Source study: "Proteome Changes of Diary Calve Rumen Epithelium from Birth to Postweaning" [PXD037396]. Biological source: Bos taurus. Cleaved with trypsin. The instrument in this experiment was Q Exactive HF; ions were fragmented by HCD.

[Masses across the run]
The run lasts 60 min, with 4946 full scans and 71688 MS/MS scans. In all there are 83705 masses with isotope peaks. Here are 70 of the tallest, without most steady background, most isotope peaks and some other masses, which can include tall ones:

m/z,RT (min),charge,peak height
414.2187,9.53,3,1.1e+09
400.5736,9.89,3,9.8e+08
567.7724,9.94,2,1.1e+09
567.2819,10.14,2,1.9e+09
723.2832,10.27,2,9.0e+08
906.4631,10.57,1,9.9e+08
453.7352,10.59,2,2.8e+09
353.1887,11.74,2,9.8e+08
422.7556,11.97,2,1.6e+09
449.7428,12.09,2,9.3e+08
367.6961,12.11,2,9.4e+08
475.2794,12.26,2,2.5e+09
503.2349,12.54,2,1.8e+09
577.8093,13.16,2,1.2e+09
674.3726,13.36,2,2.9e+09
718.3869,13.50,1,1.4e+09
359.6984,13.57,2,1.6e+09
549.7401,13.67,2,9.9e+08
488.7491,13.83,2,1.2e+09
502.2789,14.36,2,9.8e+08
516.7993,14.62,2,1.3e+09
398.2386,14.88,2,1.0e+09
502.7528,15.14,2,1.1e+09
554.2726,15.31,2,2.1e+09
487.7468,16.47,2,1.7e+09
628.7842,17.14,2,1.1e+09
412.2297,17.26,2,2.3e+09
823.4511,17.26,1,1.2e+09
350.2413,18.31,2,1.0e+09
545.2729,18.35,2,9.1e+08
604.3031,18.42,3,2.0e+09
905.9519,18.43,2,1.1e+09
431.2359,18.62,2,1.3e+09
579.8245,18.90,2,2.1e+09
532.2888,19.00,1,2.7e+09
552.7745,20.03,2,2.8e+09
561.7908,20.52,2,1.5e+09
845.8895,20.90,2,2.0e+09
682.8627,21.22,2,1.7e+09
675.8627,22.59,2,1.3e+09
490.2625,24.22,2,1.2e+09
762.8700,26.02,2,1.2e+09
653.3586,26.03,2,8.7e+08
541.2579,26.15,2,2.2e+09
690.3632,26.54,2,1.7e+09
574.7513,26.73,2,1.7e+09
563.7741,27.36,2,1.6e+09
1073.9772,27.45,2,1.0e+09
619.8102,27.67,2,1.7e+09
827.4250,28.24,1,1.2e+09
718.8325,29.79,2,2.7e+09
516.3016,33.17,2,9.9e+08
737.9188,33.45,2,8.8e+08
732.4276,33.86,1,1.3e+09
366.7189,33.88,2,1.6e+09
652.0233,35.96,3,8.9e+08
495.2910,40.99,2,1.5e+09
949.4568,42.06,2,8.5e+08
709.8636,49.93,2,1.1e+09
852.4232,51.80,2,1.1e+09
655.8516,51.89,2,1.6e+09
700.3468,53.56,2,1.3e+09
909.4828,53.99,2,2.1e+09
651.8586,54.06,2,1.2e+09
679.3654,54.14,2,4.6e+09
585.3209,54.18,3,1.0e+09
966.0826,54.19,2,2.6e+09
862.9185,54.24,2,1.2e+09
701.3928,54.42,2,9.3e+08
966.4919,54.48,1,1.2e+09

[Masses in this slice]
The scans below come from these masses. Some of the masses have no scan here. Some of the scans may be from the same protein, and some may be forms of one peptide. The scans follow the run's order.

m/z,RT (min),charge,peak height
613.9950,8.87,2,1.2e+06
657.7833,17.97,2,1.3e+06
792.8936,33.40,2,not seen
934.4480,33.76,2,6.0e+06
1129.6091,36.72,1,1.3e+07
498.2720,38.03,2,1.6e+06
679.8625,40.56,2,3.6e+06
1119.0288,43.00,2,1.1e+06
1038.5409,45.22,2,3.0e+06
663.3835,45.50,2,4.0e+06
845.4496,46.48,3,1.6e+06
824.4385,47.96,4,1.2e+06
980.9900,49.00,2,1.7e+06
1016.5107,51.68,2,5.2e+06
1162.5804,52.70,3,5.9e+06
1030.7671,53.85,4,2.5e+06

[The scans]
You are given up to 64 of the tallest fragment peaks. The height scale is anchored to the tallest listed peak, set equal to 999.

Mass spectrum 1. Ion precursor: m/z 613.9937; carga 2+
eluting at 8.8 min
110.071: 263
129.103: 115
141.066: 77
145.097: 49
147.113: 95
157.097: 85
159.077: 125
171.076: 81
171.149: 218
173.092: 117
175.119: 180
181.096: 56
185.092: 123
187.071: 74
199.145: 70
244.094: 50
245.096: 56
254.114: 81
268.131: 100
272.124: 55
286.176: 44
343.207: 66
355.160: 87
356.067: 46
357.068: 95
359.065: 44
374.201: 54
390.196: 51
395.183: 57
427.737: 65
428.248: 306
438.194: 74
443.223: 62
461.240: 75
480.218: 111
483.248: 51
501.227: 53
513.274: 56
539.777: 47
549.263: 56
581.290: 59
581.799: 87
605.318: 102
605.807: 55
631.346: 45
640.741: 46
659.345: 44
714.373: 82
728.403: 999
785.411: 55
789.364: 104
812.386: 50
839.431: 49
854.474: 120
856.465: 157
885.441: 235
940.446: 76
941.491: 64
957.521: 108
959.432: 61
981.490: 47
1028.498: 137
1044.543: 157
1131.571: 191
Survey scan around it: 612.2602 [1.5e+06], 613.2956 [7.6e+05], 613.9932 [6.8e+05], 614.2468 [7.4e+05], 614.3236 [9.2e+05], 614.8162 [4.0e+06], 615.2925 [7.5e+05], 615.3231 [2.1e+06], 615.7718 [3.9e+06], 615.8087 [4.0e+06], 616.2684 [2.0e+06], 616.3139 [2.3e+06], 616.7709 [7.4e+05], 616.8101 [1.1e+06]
Fragment annotation: no ion series assigned
Best match: no peptide assigned

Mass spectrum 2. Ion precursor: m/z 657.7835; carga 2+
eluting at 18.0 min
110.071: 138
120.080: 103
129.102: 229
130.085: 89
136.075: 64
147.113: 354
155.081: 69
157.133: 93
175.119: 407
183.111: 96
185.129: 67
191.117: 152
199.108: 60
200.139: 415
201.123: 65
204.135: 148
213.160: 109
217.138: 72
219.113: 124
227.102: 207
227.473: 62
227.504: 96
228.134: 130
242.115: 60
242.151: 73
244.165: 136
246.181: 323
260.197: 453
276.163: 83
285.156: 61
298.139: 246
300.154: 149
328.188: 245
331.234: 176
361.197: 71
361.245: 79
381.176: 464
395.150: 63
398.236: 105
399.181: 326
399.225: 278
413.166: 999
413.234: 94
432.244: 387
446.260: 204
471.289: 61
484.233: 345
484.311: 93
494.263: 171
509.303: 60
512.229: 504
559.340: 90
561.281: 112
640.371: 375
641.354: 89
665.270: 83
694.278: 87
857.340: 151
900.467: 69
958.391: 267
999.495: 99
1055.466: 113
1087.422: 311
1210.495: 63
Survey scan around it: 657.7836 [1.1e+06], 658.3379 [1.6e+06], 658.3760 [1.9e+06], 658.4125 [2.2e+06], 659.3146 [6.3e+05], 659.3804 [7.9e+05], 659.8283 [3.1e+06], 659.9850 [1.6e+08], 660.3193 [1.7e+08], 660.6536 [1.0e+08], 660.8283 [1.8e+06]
Fragment annotation: [(136.075, "immonium Y"), (175.119, "y1"), (200.139, "a2"), (228.134, "b2"), (276.163, "y2"), (694.278, "y5"), (857.340, "y6"), (958.391, "y7"), (1087.422, "y8")]
Best match: NLETYC[Carbamidomethyl]EETR - 0.99

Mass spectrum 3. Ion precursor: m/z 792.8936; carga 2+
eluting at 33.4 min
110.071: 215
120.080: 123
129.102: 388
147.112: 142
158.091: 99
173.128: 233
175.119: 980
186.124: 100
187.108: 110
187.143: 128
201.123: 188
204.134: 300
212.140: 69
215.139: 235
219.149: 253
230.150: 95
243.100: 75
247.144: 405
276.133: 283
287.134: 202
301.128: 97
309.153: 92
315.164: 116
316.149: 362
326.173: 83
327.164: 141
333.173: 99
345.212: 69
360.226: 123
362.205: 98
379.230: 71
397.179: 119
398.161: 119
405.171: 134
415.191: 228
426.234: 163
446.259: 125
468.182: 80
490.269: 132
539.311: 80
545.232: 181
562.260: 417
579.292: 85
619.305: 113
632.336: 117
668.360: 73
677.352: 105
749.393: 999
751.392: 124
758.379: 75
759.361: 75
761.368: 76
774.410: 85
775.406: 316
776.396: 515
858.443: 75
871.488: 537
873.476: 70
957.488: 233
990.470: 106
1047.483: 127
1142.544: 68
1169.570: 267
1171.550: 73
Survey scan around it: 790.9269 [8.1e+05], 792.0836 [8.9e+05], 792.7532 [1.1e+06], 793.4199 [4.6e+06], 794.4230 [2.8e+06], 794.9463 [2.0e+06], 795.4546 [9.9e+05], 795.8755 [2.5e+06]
Fragment annotation: no ion series assigned
Best match: unknown

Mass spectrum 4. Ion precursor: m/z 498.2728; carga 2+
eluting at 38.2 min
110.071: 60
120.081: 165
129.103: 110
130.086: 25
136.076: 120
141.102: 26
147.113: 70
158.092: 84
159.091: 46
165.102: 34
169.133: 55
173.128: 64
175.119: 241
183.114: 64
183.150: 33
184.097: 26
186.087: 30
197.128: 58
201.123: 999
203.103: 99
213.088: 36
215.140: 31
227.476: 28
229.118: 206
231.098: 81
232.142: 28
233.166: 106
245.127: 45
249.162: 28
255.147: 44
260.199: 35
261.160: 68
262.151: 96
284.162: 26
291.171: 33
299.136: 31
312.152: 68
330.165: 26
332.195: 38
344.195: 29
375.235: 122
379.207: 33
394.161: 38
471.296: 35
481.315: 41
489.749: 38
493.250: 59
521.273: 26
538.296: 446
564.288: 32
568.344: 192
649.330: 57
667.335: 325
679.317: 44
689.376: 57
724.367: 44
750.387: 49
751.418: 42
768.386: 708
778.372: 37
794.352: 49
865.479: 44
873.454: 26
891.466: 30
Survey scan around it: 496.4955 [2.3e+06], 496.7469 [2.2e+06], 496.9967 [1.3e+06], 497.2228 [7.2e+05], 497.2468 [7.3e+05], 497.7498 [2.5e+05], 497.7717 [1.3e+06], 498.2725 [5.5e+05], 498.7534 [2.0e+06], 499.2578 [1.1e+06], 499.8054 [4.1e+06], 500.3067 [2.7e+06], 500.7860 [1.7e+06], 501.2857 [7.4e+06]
Fragment annotation: no ion series assigned
Best match: none found

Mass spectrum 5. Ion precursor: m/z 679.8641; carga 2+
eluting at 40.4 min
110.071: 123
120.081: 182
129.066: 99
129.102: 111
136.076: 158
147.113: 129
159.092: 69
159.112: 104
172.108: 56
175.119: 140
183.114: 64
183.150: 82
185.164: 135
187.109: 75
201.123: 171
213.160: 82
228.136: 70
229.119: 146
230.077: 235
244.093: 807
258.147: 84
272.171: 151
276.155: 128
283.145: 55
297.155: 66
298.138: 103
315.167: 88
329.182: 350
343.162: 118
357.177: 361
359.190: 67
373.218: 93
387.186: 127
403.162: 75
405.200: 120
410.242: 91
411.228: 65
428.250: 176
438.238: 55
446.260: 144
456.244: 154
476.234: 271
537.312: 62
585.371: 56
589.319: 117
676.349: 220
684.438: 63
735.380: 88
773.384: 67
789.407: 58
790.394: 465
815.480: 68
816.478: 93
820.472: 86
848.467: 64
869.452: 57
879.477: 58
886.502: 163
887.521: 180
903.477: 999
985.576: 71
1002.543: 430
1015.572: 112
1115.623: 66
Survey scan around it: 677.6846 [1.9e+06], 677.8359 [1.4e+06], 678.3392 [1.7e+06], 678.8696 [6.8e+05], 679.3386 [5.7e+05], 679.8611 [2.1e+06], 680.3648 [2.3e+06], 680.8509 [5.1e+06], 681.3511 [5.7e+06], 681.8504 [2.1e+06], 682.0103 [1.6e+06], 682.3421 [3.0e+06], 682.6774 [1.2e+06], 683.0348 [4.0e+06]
Fragment annotation: [(129.066, "b2"), (129.102, "y1-H2O"), (147.113, "y1"), (183.114, "int(SL-H2O)"), (185.164, "int(LV-CO)"), (201.123, "int(SL)"), (213.160, "int(LV)"), (229.119, "int(DL)"), (244.093, "b3"), (258.147, "y2-H2O"), (276.155, "y2"), (297.155, "int(LNS-H2O)"), (315.167, "int(LNS)"), (329.182, "a4"), (357.177, "b4"), (387.186, "y3-H2O"), (405.200, "y3"), (428.250, "a5"), (438.238, "b5-H2O"), (456.244, "b5"), (476.234, "y4"), (589.319, "y5"), (676.349, "y6"), (790.394, "y7"), (903.477, "y8"), (1002.543, "y9"), (1115.623, "y10")]
Best match: GADLVLNSLAEEK - 0.99
Probably mixed in: DNIQAMVIVPTR/2 at m/z 678.87, with y1 175.119, b2 230.077, b3 343.162, y3 373.218, y5 585.371, y6 684.438, y7 815.480

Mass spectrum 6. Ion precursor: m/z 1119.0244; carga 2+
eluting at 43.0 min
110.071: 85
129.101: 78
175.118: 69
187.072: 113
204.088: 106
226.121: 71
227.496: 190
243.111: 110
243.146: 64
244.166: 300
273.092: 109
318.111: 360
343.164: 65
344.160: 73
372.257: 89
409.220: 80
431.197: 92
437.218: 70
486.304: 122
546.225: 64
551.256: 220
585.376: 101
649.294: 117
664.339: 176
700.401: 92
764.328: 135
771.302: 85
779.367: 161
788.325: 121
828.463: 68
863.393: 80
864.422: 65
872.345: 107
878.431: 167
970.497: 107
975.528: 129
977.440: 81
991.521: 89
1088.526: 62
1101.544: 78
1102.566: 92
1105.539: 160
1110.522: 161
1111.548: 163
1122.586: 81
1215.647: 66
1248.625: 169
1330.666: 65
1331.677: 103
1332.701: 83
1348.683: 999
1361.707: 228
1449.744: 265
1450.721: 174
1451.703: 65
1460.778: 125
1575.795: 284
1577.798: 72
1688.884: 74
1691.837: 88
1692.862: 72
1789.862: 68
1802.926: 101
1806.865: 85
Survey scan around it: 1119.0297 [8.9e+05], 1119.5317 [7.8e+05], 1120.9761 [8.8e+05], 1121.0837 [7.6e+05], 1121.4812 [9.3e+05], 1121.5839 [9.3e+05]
Fragment annotation: [(129.101, "y1-H2O"), (187.072, "b2"), (243.111, "int(NQ)"), (243.146, "int(NK)"), (244.166, "y2"), (318.111, "b3"), (343.164, "int(LDN)"), (344.160, "int(NQT)"), (372.257, "y3"), (431.197, "b4"), (486.304, "y4"), (546.225, "b5"), (585.376, "y5"), (700.401, "y6"), (764.328, "int(PEFFQD)"), (771.302, "b7-NH3"), (788.325, "b7"), (828.463, "y7"), (872.345, "b8-NH3"), (975.528, "y8"), (1110.522, "prec-NH3²⁺"), (1122.586, "y9"), (1330.666, "y11-H2O"), (1331.677, "y11-NH3"), (1348.683, "y11"), (1449.744, "y12"), (1577.798, "y13"), (1691.837, "y14"), (1789.862, "y15-NH3"), (1806.865, "y15")]
Best match: DAMLDNQTPEFFQDVNKPK - 0.99

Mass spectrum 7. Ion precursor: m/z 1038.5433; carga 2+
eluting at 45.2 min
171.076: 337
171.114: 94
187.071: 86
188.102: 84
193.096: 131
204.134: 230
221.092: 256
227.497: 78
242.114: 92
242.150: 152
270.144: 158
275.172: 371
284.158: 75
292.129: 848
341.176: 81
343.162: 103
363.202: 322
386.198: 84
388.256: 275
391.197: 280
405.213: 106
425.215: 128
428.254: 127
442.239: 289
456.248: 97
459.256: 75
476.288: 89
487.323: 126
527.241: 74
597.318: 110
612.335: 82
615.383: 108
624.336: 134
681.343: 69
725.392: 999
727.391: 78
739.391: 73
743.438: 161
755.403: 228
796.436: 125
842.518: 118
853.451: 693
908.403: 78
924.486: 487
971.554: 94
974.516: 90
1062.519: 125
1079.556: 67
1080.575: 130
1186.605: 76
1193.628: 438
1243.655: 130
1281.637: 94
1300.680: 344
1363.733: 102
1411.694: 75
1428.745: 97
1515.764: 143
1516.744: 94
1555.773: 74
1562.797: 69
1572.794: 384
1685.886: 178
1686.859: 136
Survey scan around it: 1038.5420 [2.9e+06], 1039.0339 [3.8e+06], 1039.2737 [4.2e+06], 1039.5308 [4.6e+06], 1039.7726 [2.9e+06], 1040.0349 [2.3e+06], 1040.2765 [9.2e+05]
Fragment annotation: [(193.096, "a2"), (204.134, "y2"), (221.092, "b2"), (242.150, "int(LAG)"), (275.172, "y3"), (292.129, "b3"), (363.202, "a4"), (388.256, "y4"), (391.197, "b4"), (487.323, "y5"), (615.383, "y6"), (743.438, "y7"), (842.518, "y8"), (971.554, "y9"), (1243.655, "y12"), (1300.680, "y13"), (1428.745, "y14"), (1515.764, "y15"), (1555.773, "y16-NH3"), (1572.794, "y16"), (1685.886, "y17")]
Best match: GYAVLGSQGGSQEVQQVLAGK - 0.99

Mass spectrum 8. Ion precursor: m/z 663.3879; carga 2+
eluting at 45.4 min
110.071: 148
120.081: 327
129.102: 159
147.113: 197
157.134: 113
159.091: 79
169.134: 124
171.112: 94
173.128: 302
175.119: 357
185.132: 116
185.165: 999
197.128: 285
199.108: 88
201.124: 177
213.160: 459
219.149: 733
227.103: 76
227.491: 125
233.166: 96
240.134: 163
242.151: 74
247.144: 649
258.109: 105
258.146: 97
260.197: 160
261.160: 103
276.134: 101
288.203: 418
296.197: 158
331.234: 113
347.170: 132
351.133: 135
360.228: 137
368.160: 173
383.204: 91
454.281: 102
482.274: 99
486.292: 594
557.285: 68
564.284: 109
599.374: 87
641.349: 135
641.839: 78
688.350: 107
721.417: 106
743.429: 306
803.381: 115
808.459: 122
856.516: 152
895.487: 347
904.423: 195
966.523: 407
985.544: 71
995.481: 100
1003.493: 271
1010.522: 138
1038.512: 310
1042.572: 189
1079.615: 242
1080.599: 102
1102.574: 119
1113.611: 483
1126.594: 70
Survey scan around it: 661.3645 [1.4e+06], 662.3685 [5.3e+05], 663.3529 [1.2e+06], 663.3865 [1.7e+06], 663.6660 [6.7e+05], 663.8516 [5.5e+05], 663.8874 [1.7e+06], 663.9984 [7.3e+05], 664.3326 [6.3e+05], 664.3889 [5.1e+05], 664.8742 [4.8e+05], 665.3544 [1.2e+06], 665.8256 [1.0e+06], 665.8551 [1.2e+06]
Fragment annotation: [(129.102, "y1-H2O"), (147.113, "y1"), (185.165, "a2"), (213.160, "b2"), (240.134, "int(LGS-H2O)"), (242.151, "int(IAG)"), (258.109, "int(AGE)"), (258.146, "int(LGS)"), (260.197, "y2"), (486.292, "y4"), (599.374, "y5"), (743.429, "y7"), (856.516, "y8"), (985.544, "y9"), (1042.572, "y10"), (1113.611, "y11")]
Best match: VIAGELGSLPELK - 0.99

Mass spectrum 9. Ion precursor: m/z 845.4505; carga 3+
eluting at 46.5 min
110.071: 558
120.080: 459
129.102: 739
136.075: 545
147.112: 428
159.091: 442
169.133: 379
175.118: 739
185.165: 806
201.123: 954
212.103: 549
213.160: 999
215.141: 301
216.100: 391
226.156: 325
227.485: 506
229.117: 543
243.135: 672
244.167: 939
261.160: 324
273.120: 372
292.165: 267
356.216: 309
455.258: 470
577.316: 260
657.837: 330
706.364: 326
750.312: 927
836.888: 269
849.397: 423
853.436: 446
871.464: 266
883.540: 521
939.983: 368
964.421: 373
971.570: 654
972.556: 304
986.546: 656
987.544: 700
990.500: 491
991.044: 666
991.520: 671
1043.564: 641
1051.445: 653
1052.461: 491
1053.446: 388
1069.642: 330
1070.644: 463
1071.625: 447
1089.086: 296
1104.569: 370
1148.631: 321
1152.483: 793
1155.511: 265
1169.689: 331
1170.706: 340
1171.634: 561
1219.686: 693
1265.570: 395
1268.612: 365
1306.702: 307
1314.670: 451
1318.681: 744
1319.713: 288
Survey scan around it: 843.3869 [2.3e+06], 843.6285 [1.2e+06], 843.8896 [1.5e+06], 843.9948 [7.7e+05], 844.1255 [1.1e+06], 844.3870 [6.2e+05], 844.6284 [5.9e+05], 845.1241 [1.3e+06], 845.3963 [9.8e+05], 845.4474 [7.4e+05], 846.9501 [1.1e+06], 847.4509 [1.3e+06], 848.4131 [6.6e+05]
Fragment annotation: [(110.071, "immonium H"), (120.080, "immonium F"), (129.102, "y1-H2O"), (147.112, "y1"), (159.091, "immonium W"), (185.165, "a2"), (213.160, "b2"), (226.156, "y2-H2O"), (244.167, "y2"), (455.258, "y4"), (657.837, "y11²⁺"), (706.364, "y6"), (853.436, "y7"), (871.464, "y15²⁺"), (939.983, "y16²⁺"), (990.500, "y8"), (1104.569, "y19²⁺"), (1148.631, "b10"), (1219.686, "b11"), (1314.670, "y11")]
Best match: VLLSLEHGLWAPNLHFHNPNPK selected as M+1 - 0.99

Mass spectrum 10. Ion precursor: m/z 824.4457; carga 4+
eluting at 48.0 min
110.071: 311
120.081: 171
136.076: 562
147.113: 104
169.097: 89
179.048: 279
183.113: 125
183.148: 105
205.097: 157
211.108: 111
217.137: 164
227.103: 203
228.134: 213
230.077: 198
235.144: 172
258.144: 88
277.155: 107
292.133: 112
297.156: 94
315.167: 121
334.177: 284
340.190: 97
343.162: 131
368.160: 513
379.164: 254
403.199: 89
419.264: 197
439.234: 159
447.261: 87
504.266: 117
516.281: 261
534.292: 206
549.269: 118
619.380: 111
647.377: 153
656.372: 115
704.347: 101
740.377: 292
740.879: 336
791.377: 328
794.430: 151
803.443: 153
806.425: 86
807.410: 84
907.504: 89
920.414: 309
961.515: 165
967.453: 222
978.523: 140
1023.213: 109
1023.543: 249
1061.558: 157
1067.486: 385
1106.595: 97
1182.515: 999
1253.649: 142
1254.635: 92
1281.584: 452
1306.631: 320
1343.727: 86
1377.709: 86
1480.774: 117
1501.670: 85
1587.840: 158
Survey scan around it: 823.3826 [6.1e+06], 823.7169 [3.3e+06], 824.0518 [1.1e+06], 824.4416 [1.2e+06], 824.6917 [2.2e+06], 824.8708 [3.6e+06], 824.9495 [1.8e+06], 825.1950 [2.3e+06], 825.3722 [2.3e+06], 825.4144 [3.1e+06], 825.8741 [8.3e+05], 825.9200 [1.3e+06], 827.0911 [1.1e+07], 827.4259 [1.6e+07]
Fragment annotation: [(110.071, "immonium H"), (120.081, "immonium F"), (147.113, "y1"), (211.108, "b2-NH3"), (228.134, "b2"), (297.156, "b3-H2O"), (315.167, "b3"), (656.372, "y6"), (794.430, "y15²⁺"), (803.443, "y7"), (1023.213, "y28³⁺"), (1023.543, "y28³⁺ 13C"), (1377.709, "y13"), (1587.840, "y15")]
Best match: LNSVQSSERPLFLVHPIEGSTTVFHSLATK - 0.60 / none of these - 0.40
Probably mixed in: FGYVDFESAEDLEK/2 at m/z 824.87, with b2 205.097, b3 368.160, y4 504.266, y6 704.347, y7 791.377, y9 1067.486, y10 1182.515, y11 1281.584, y13 1501.670

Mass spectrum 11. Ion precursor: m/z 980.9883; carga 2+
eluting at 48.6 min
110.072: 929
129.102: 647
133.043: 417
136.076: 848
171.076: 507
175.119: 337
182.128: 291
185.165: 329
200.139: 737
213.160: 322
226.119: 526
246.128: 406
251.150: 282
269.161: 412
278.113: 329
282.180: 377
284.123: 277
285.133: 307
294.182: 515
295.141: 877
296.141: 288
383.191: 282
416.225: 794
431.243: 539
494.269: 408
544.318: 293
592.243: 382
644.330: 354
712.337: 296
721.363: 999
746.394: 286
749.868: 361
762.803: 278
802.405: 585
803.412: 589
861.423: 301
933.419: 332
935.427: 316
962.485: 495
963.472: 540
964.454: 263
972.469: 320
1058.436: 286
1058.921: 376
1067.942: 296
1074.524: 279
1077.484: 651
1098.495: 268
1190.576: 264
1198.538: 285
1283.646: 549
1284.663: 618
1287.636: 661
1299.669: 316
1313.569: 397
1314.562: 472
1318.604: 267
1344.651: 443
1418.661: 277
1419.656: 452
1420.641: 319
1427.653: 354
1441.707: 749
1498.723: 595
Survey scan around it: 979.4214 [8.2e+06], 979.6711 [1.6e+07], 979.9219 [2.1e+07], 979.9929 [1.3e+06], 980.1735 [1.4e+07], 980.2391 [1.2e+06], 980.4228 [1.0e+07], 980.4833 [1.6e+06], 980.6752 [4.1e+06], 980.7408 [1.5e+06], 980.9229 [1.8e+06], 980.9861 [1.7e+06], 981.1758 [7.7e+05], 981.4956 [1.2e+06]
Fragment annotation: [(136.076, "immonium Y"), (175.119, "y1"), (185.165, "a2"), (213.160, "b2"), (282.180, "b3-H2O"), (383.191, "int(GPLD)"), (644.330, "y11²⁺"), (721.363, "y13²⁺"), (746.394, "y6"), (749.868, "y14²⁺"), (861.423, "y7"), (962.485, "y8"), (972.469, "prec-NH3²⁺"), (1077.484, "y9"), (1190.576, "y10"), (1287.636, "y11"), (1344.651, "y12"), (1441.707, "y13"), (1498.723, "y14")]
Best match: VLSYGPGPLDTDMQQLAR - 0.99

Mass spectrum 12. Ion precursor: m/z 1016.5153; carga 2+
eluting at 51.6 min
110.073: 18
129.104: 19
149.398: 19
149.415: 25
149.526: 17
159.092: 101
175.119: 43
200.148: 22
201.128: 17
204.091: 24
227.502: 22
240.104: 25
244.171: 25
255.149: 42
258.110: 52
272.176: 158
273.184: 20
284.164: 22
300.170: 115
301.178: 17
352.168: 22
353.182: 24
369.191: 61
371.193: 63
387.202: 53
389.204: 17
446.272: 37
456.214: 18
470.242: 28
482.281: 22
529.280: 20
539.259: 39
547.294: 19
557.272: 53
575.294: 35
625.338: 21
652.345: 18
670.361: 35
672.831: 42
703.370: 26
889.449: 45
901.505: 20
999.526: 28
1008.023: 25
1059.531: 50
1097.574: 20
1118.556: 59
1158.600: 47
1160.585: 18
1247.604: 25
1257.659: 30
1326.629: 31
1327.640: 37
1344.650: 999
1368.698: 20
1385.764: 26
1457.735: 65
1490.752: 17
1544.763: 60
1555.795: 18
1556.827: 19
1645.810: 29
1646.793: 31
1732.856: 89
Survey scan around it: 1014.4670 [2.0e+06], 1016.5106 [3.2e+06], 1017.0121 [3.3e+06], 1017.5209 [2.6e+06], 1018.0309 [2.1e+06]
Fragment annotation: [(159.092, "immonium W"), (175.119, "y1"), (258.110, "int(QE)"), (272.176, "a2"), (300.170, "b2"), (369.191, "b3-H2O"), (387.202, "b3"), (389.204, "int(LSTS)"), (446.272, "y4"), (470.242, "b4-H2O"), (557.272, "b5-H2O"), (670.361, "b6-H2O"), (672.831, "y11²⁺"), (703.370, "y6"), (889.449, "y7"), (1118.556, "y9"), (1247.604, "y10"), (1326.629, "y11-H2O"), (1327.640, "y11-NH3"), (1344.650, "y11"), (1457.735, "y12"), (1544.763, "y13"), (1645.810, "y14"), (1732.856, "y15")]
Best match: WLSTSIPETQWQESLAR - 0.99

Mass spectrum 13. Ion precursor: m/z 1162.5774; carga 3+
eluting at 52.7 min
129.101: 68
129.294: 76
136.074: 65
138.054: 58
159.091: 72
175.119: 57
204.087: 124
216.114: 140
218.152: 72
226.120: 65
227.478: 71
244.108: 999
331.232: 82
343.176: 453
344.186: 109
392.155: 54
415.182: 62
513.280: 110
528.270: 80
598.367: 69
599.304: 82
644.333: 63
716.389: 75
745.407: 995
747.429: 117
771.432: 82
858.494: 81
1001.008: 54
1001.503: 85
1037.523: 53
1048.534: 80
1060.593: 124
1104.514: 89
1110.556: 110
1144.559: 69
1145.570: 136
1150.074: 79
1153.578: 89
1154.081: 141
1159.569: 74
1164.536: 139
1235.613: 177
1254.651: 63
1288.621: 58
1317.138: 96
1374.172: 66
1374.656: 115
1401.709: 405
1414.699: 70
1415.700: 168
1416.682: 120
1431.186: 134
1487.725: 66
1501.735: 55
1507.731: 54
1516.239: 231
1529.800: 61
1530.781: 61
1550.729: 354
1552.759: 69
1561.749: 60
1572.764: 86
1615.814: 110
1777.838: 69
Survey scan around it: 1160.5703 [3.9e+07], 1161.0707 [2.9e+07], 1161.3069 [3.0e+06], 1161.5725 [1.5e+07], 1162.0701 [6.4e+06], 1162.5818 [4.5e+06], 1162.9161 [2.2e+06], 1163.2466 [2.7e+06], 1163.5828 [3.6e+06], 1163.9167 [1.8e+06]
Fragment annotation: [(129.101, "y1-H2O"), (136.074, "immonium Y"), (159.091, "immonium W"), (216.114, "a2"), (218.152, "y2"), (244.108, "b2"), (331.232, "y3"), (343.176, "b3"), (392.155, "int(NNY)"), (415.182, "int(PSTE)"), (513.280, "b5"), (528.270, "int(PSTEL)"), (599.304, "int(PSTELA)"), (745.407, "y7"), (858.494, "y8"), (1001.008, "y18²⁺"), (1001.503, "y18²⁺ 13C"), (1060.593, "y10"), (1144.559, "y21-H2O²⁺"), (1153.578, "y21²⁺"), (1154.081, "y21²⁺ 13C"), (1401.709, "y13"), (1529.800, "y14"), (1572.764, "b14")]
Best match: GWVLGINNYYSFASQQQKPEDTTIPSTELAK - 0.45 / GWVLGLNNYYSFASQQQKPEDTTIPSTELAK - 0.45
Mass alone cannot separate the I and L versions.

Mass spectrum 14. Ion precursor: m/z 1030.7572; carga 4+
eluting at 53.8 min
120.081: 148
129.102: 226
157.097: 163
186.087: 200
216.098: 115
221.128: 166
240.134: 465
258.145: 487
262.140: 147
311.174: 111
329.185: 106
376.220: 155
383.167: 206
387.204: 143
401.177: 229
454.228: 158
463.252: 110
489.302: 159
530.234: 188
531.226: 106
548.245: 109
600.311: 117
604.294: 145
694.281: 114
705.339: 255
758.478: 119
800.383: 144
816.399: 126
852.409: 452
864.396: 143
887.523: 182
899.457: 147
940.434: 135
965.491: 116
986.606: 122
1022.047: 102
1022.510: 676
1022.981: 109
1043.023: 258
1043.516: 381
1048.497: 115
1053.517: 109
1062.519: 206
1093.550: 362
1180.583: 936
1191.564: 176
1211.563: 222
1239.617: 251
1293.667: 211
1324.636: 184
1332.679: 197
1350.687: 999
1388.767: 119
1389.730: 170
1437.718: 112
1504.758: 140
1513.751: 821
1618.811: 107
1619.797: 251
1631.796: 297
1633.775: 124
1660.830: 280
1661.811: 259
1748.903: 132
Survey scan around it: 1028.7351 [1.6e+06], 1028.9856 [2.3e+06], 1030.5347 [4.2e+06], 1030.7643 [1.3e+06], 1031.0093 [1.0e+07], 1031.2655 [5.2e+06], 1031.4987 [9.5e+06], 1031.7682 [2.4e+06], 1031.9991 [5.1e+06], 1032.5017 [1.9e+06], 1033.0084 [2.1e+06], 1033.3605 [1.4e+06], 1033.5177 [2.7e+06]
Fragment annotation: [(120.081, "immonium F"), (129.102, "a2"), (157.097, "b2"), (216.098, "int(GTG)"), (240.134, "b3-H2O"), (258.145, "b3"), (387.204, "b4-H2O"), (454.228, "int(PAGLD)"), (463.252, "y5"), (600.311, "y6"), (800.383, "y8"), (816.399, "y15²⁺"), (899.457, "y9"), (1043.023, "y20²⁺"), (1043.516, "y20²⁺ 13C"), (1062.519, "y10"), (1093.550, "b21-H2O²⁺"), (1191.564, "y11"), (1293.667, "b25²⁺"), (1631.796, "b16"), (1660.830, "b31²⁺")]
Best match: GVTFPSGEAQEQLISSLYKPAGLDPETLEYVEAHGTGTK - 0.90
Probably mixed in: LGGTIDDC[Carbamidomethyl]ELVEGLVLTQK/2 at m/z 1030.53, with b4 329.185, y3 376.220, y4 489.302, y7 758.478, y8 887.523

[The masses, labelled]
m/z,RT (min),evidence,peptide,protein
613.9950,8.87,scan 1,not assigned,-
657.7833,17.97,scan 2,NLETYC[Carbamidomethyl]EETR,LARS1
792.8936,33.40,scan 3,not assigned,-
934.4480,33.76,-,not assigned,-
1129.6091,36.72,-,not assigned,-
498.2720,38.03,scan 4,not assigned,-
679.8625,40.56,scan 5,GADLVLNSLAEEK,FASN
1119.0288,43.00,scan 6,DAMLDNQTPEFFQDVNKPK,FASN
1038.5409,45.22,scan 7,GYAVLGSQGGSQEVQQVLAGK,a variant or close relative of FASN
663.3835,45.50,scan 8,VIAGELGSLPELK,LARS1
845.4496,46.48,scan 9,VLLSLEHGLWAPNLHFHNPNPK selected as M+1,FASN
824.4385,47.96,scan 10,LNSVQSSERPLFLVHPIEGSTTVFHSLATK (uncertain),"FASN, if the peptide is right"
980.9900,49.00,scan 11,VLSYGPGPLDTDMQQLAR,SPR
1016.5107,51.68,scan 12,WLSTSIPETQWQESLAR,FASN
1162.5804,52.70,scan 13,GWVLGINNYYSFASQQQKPEDTTIPSTELAK (I or L uncertain),PSMD8
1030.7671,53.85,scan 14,GVTFPSGEAQEQLISSLYKPAGLDPETLEYVEAHGTGTK,FASN

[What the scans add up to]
- Scans 2 and 8: 2 peptides of Leucine--tRNA ligase, cytoplasmic (LARS1, A0A3S5ZPT9). These scans cover residues 549-558 and 971-983 of its 1176 residues.
- Scans 5, 6, 7, 9, 12 and 14: 6 peptides of Fatty acid synthase (FASN, Q71SP7) or of its close relatives. Scan 10 may belong here too.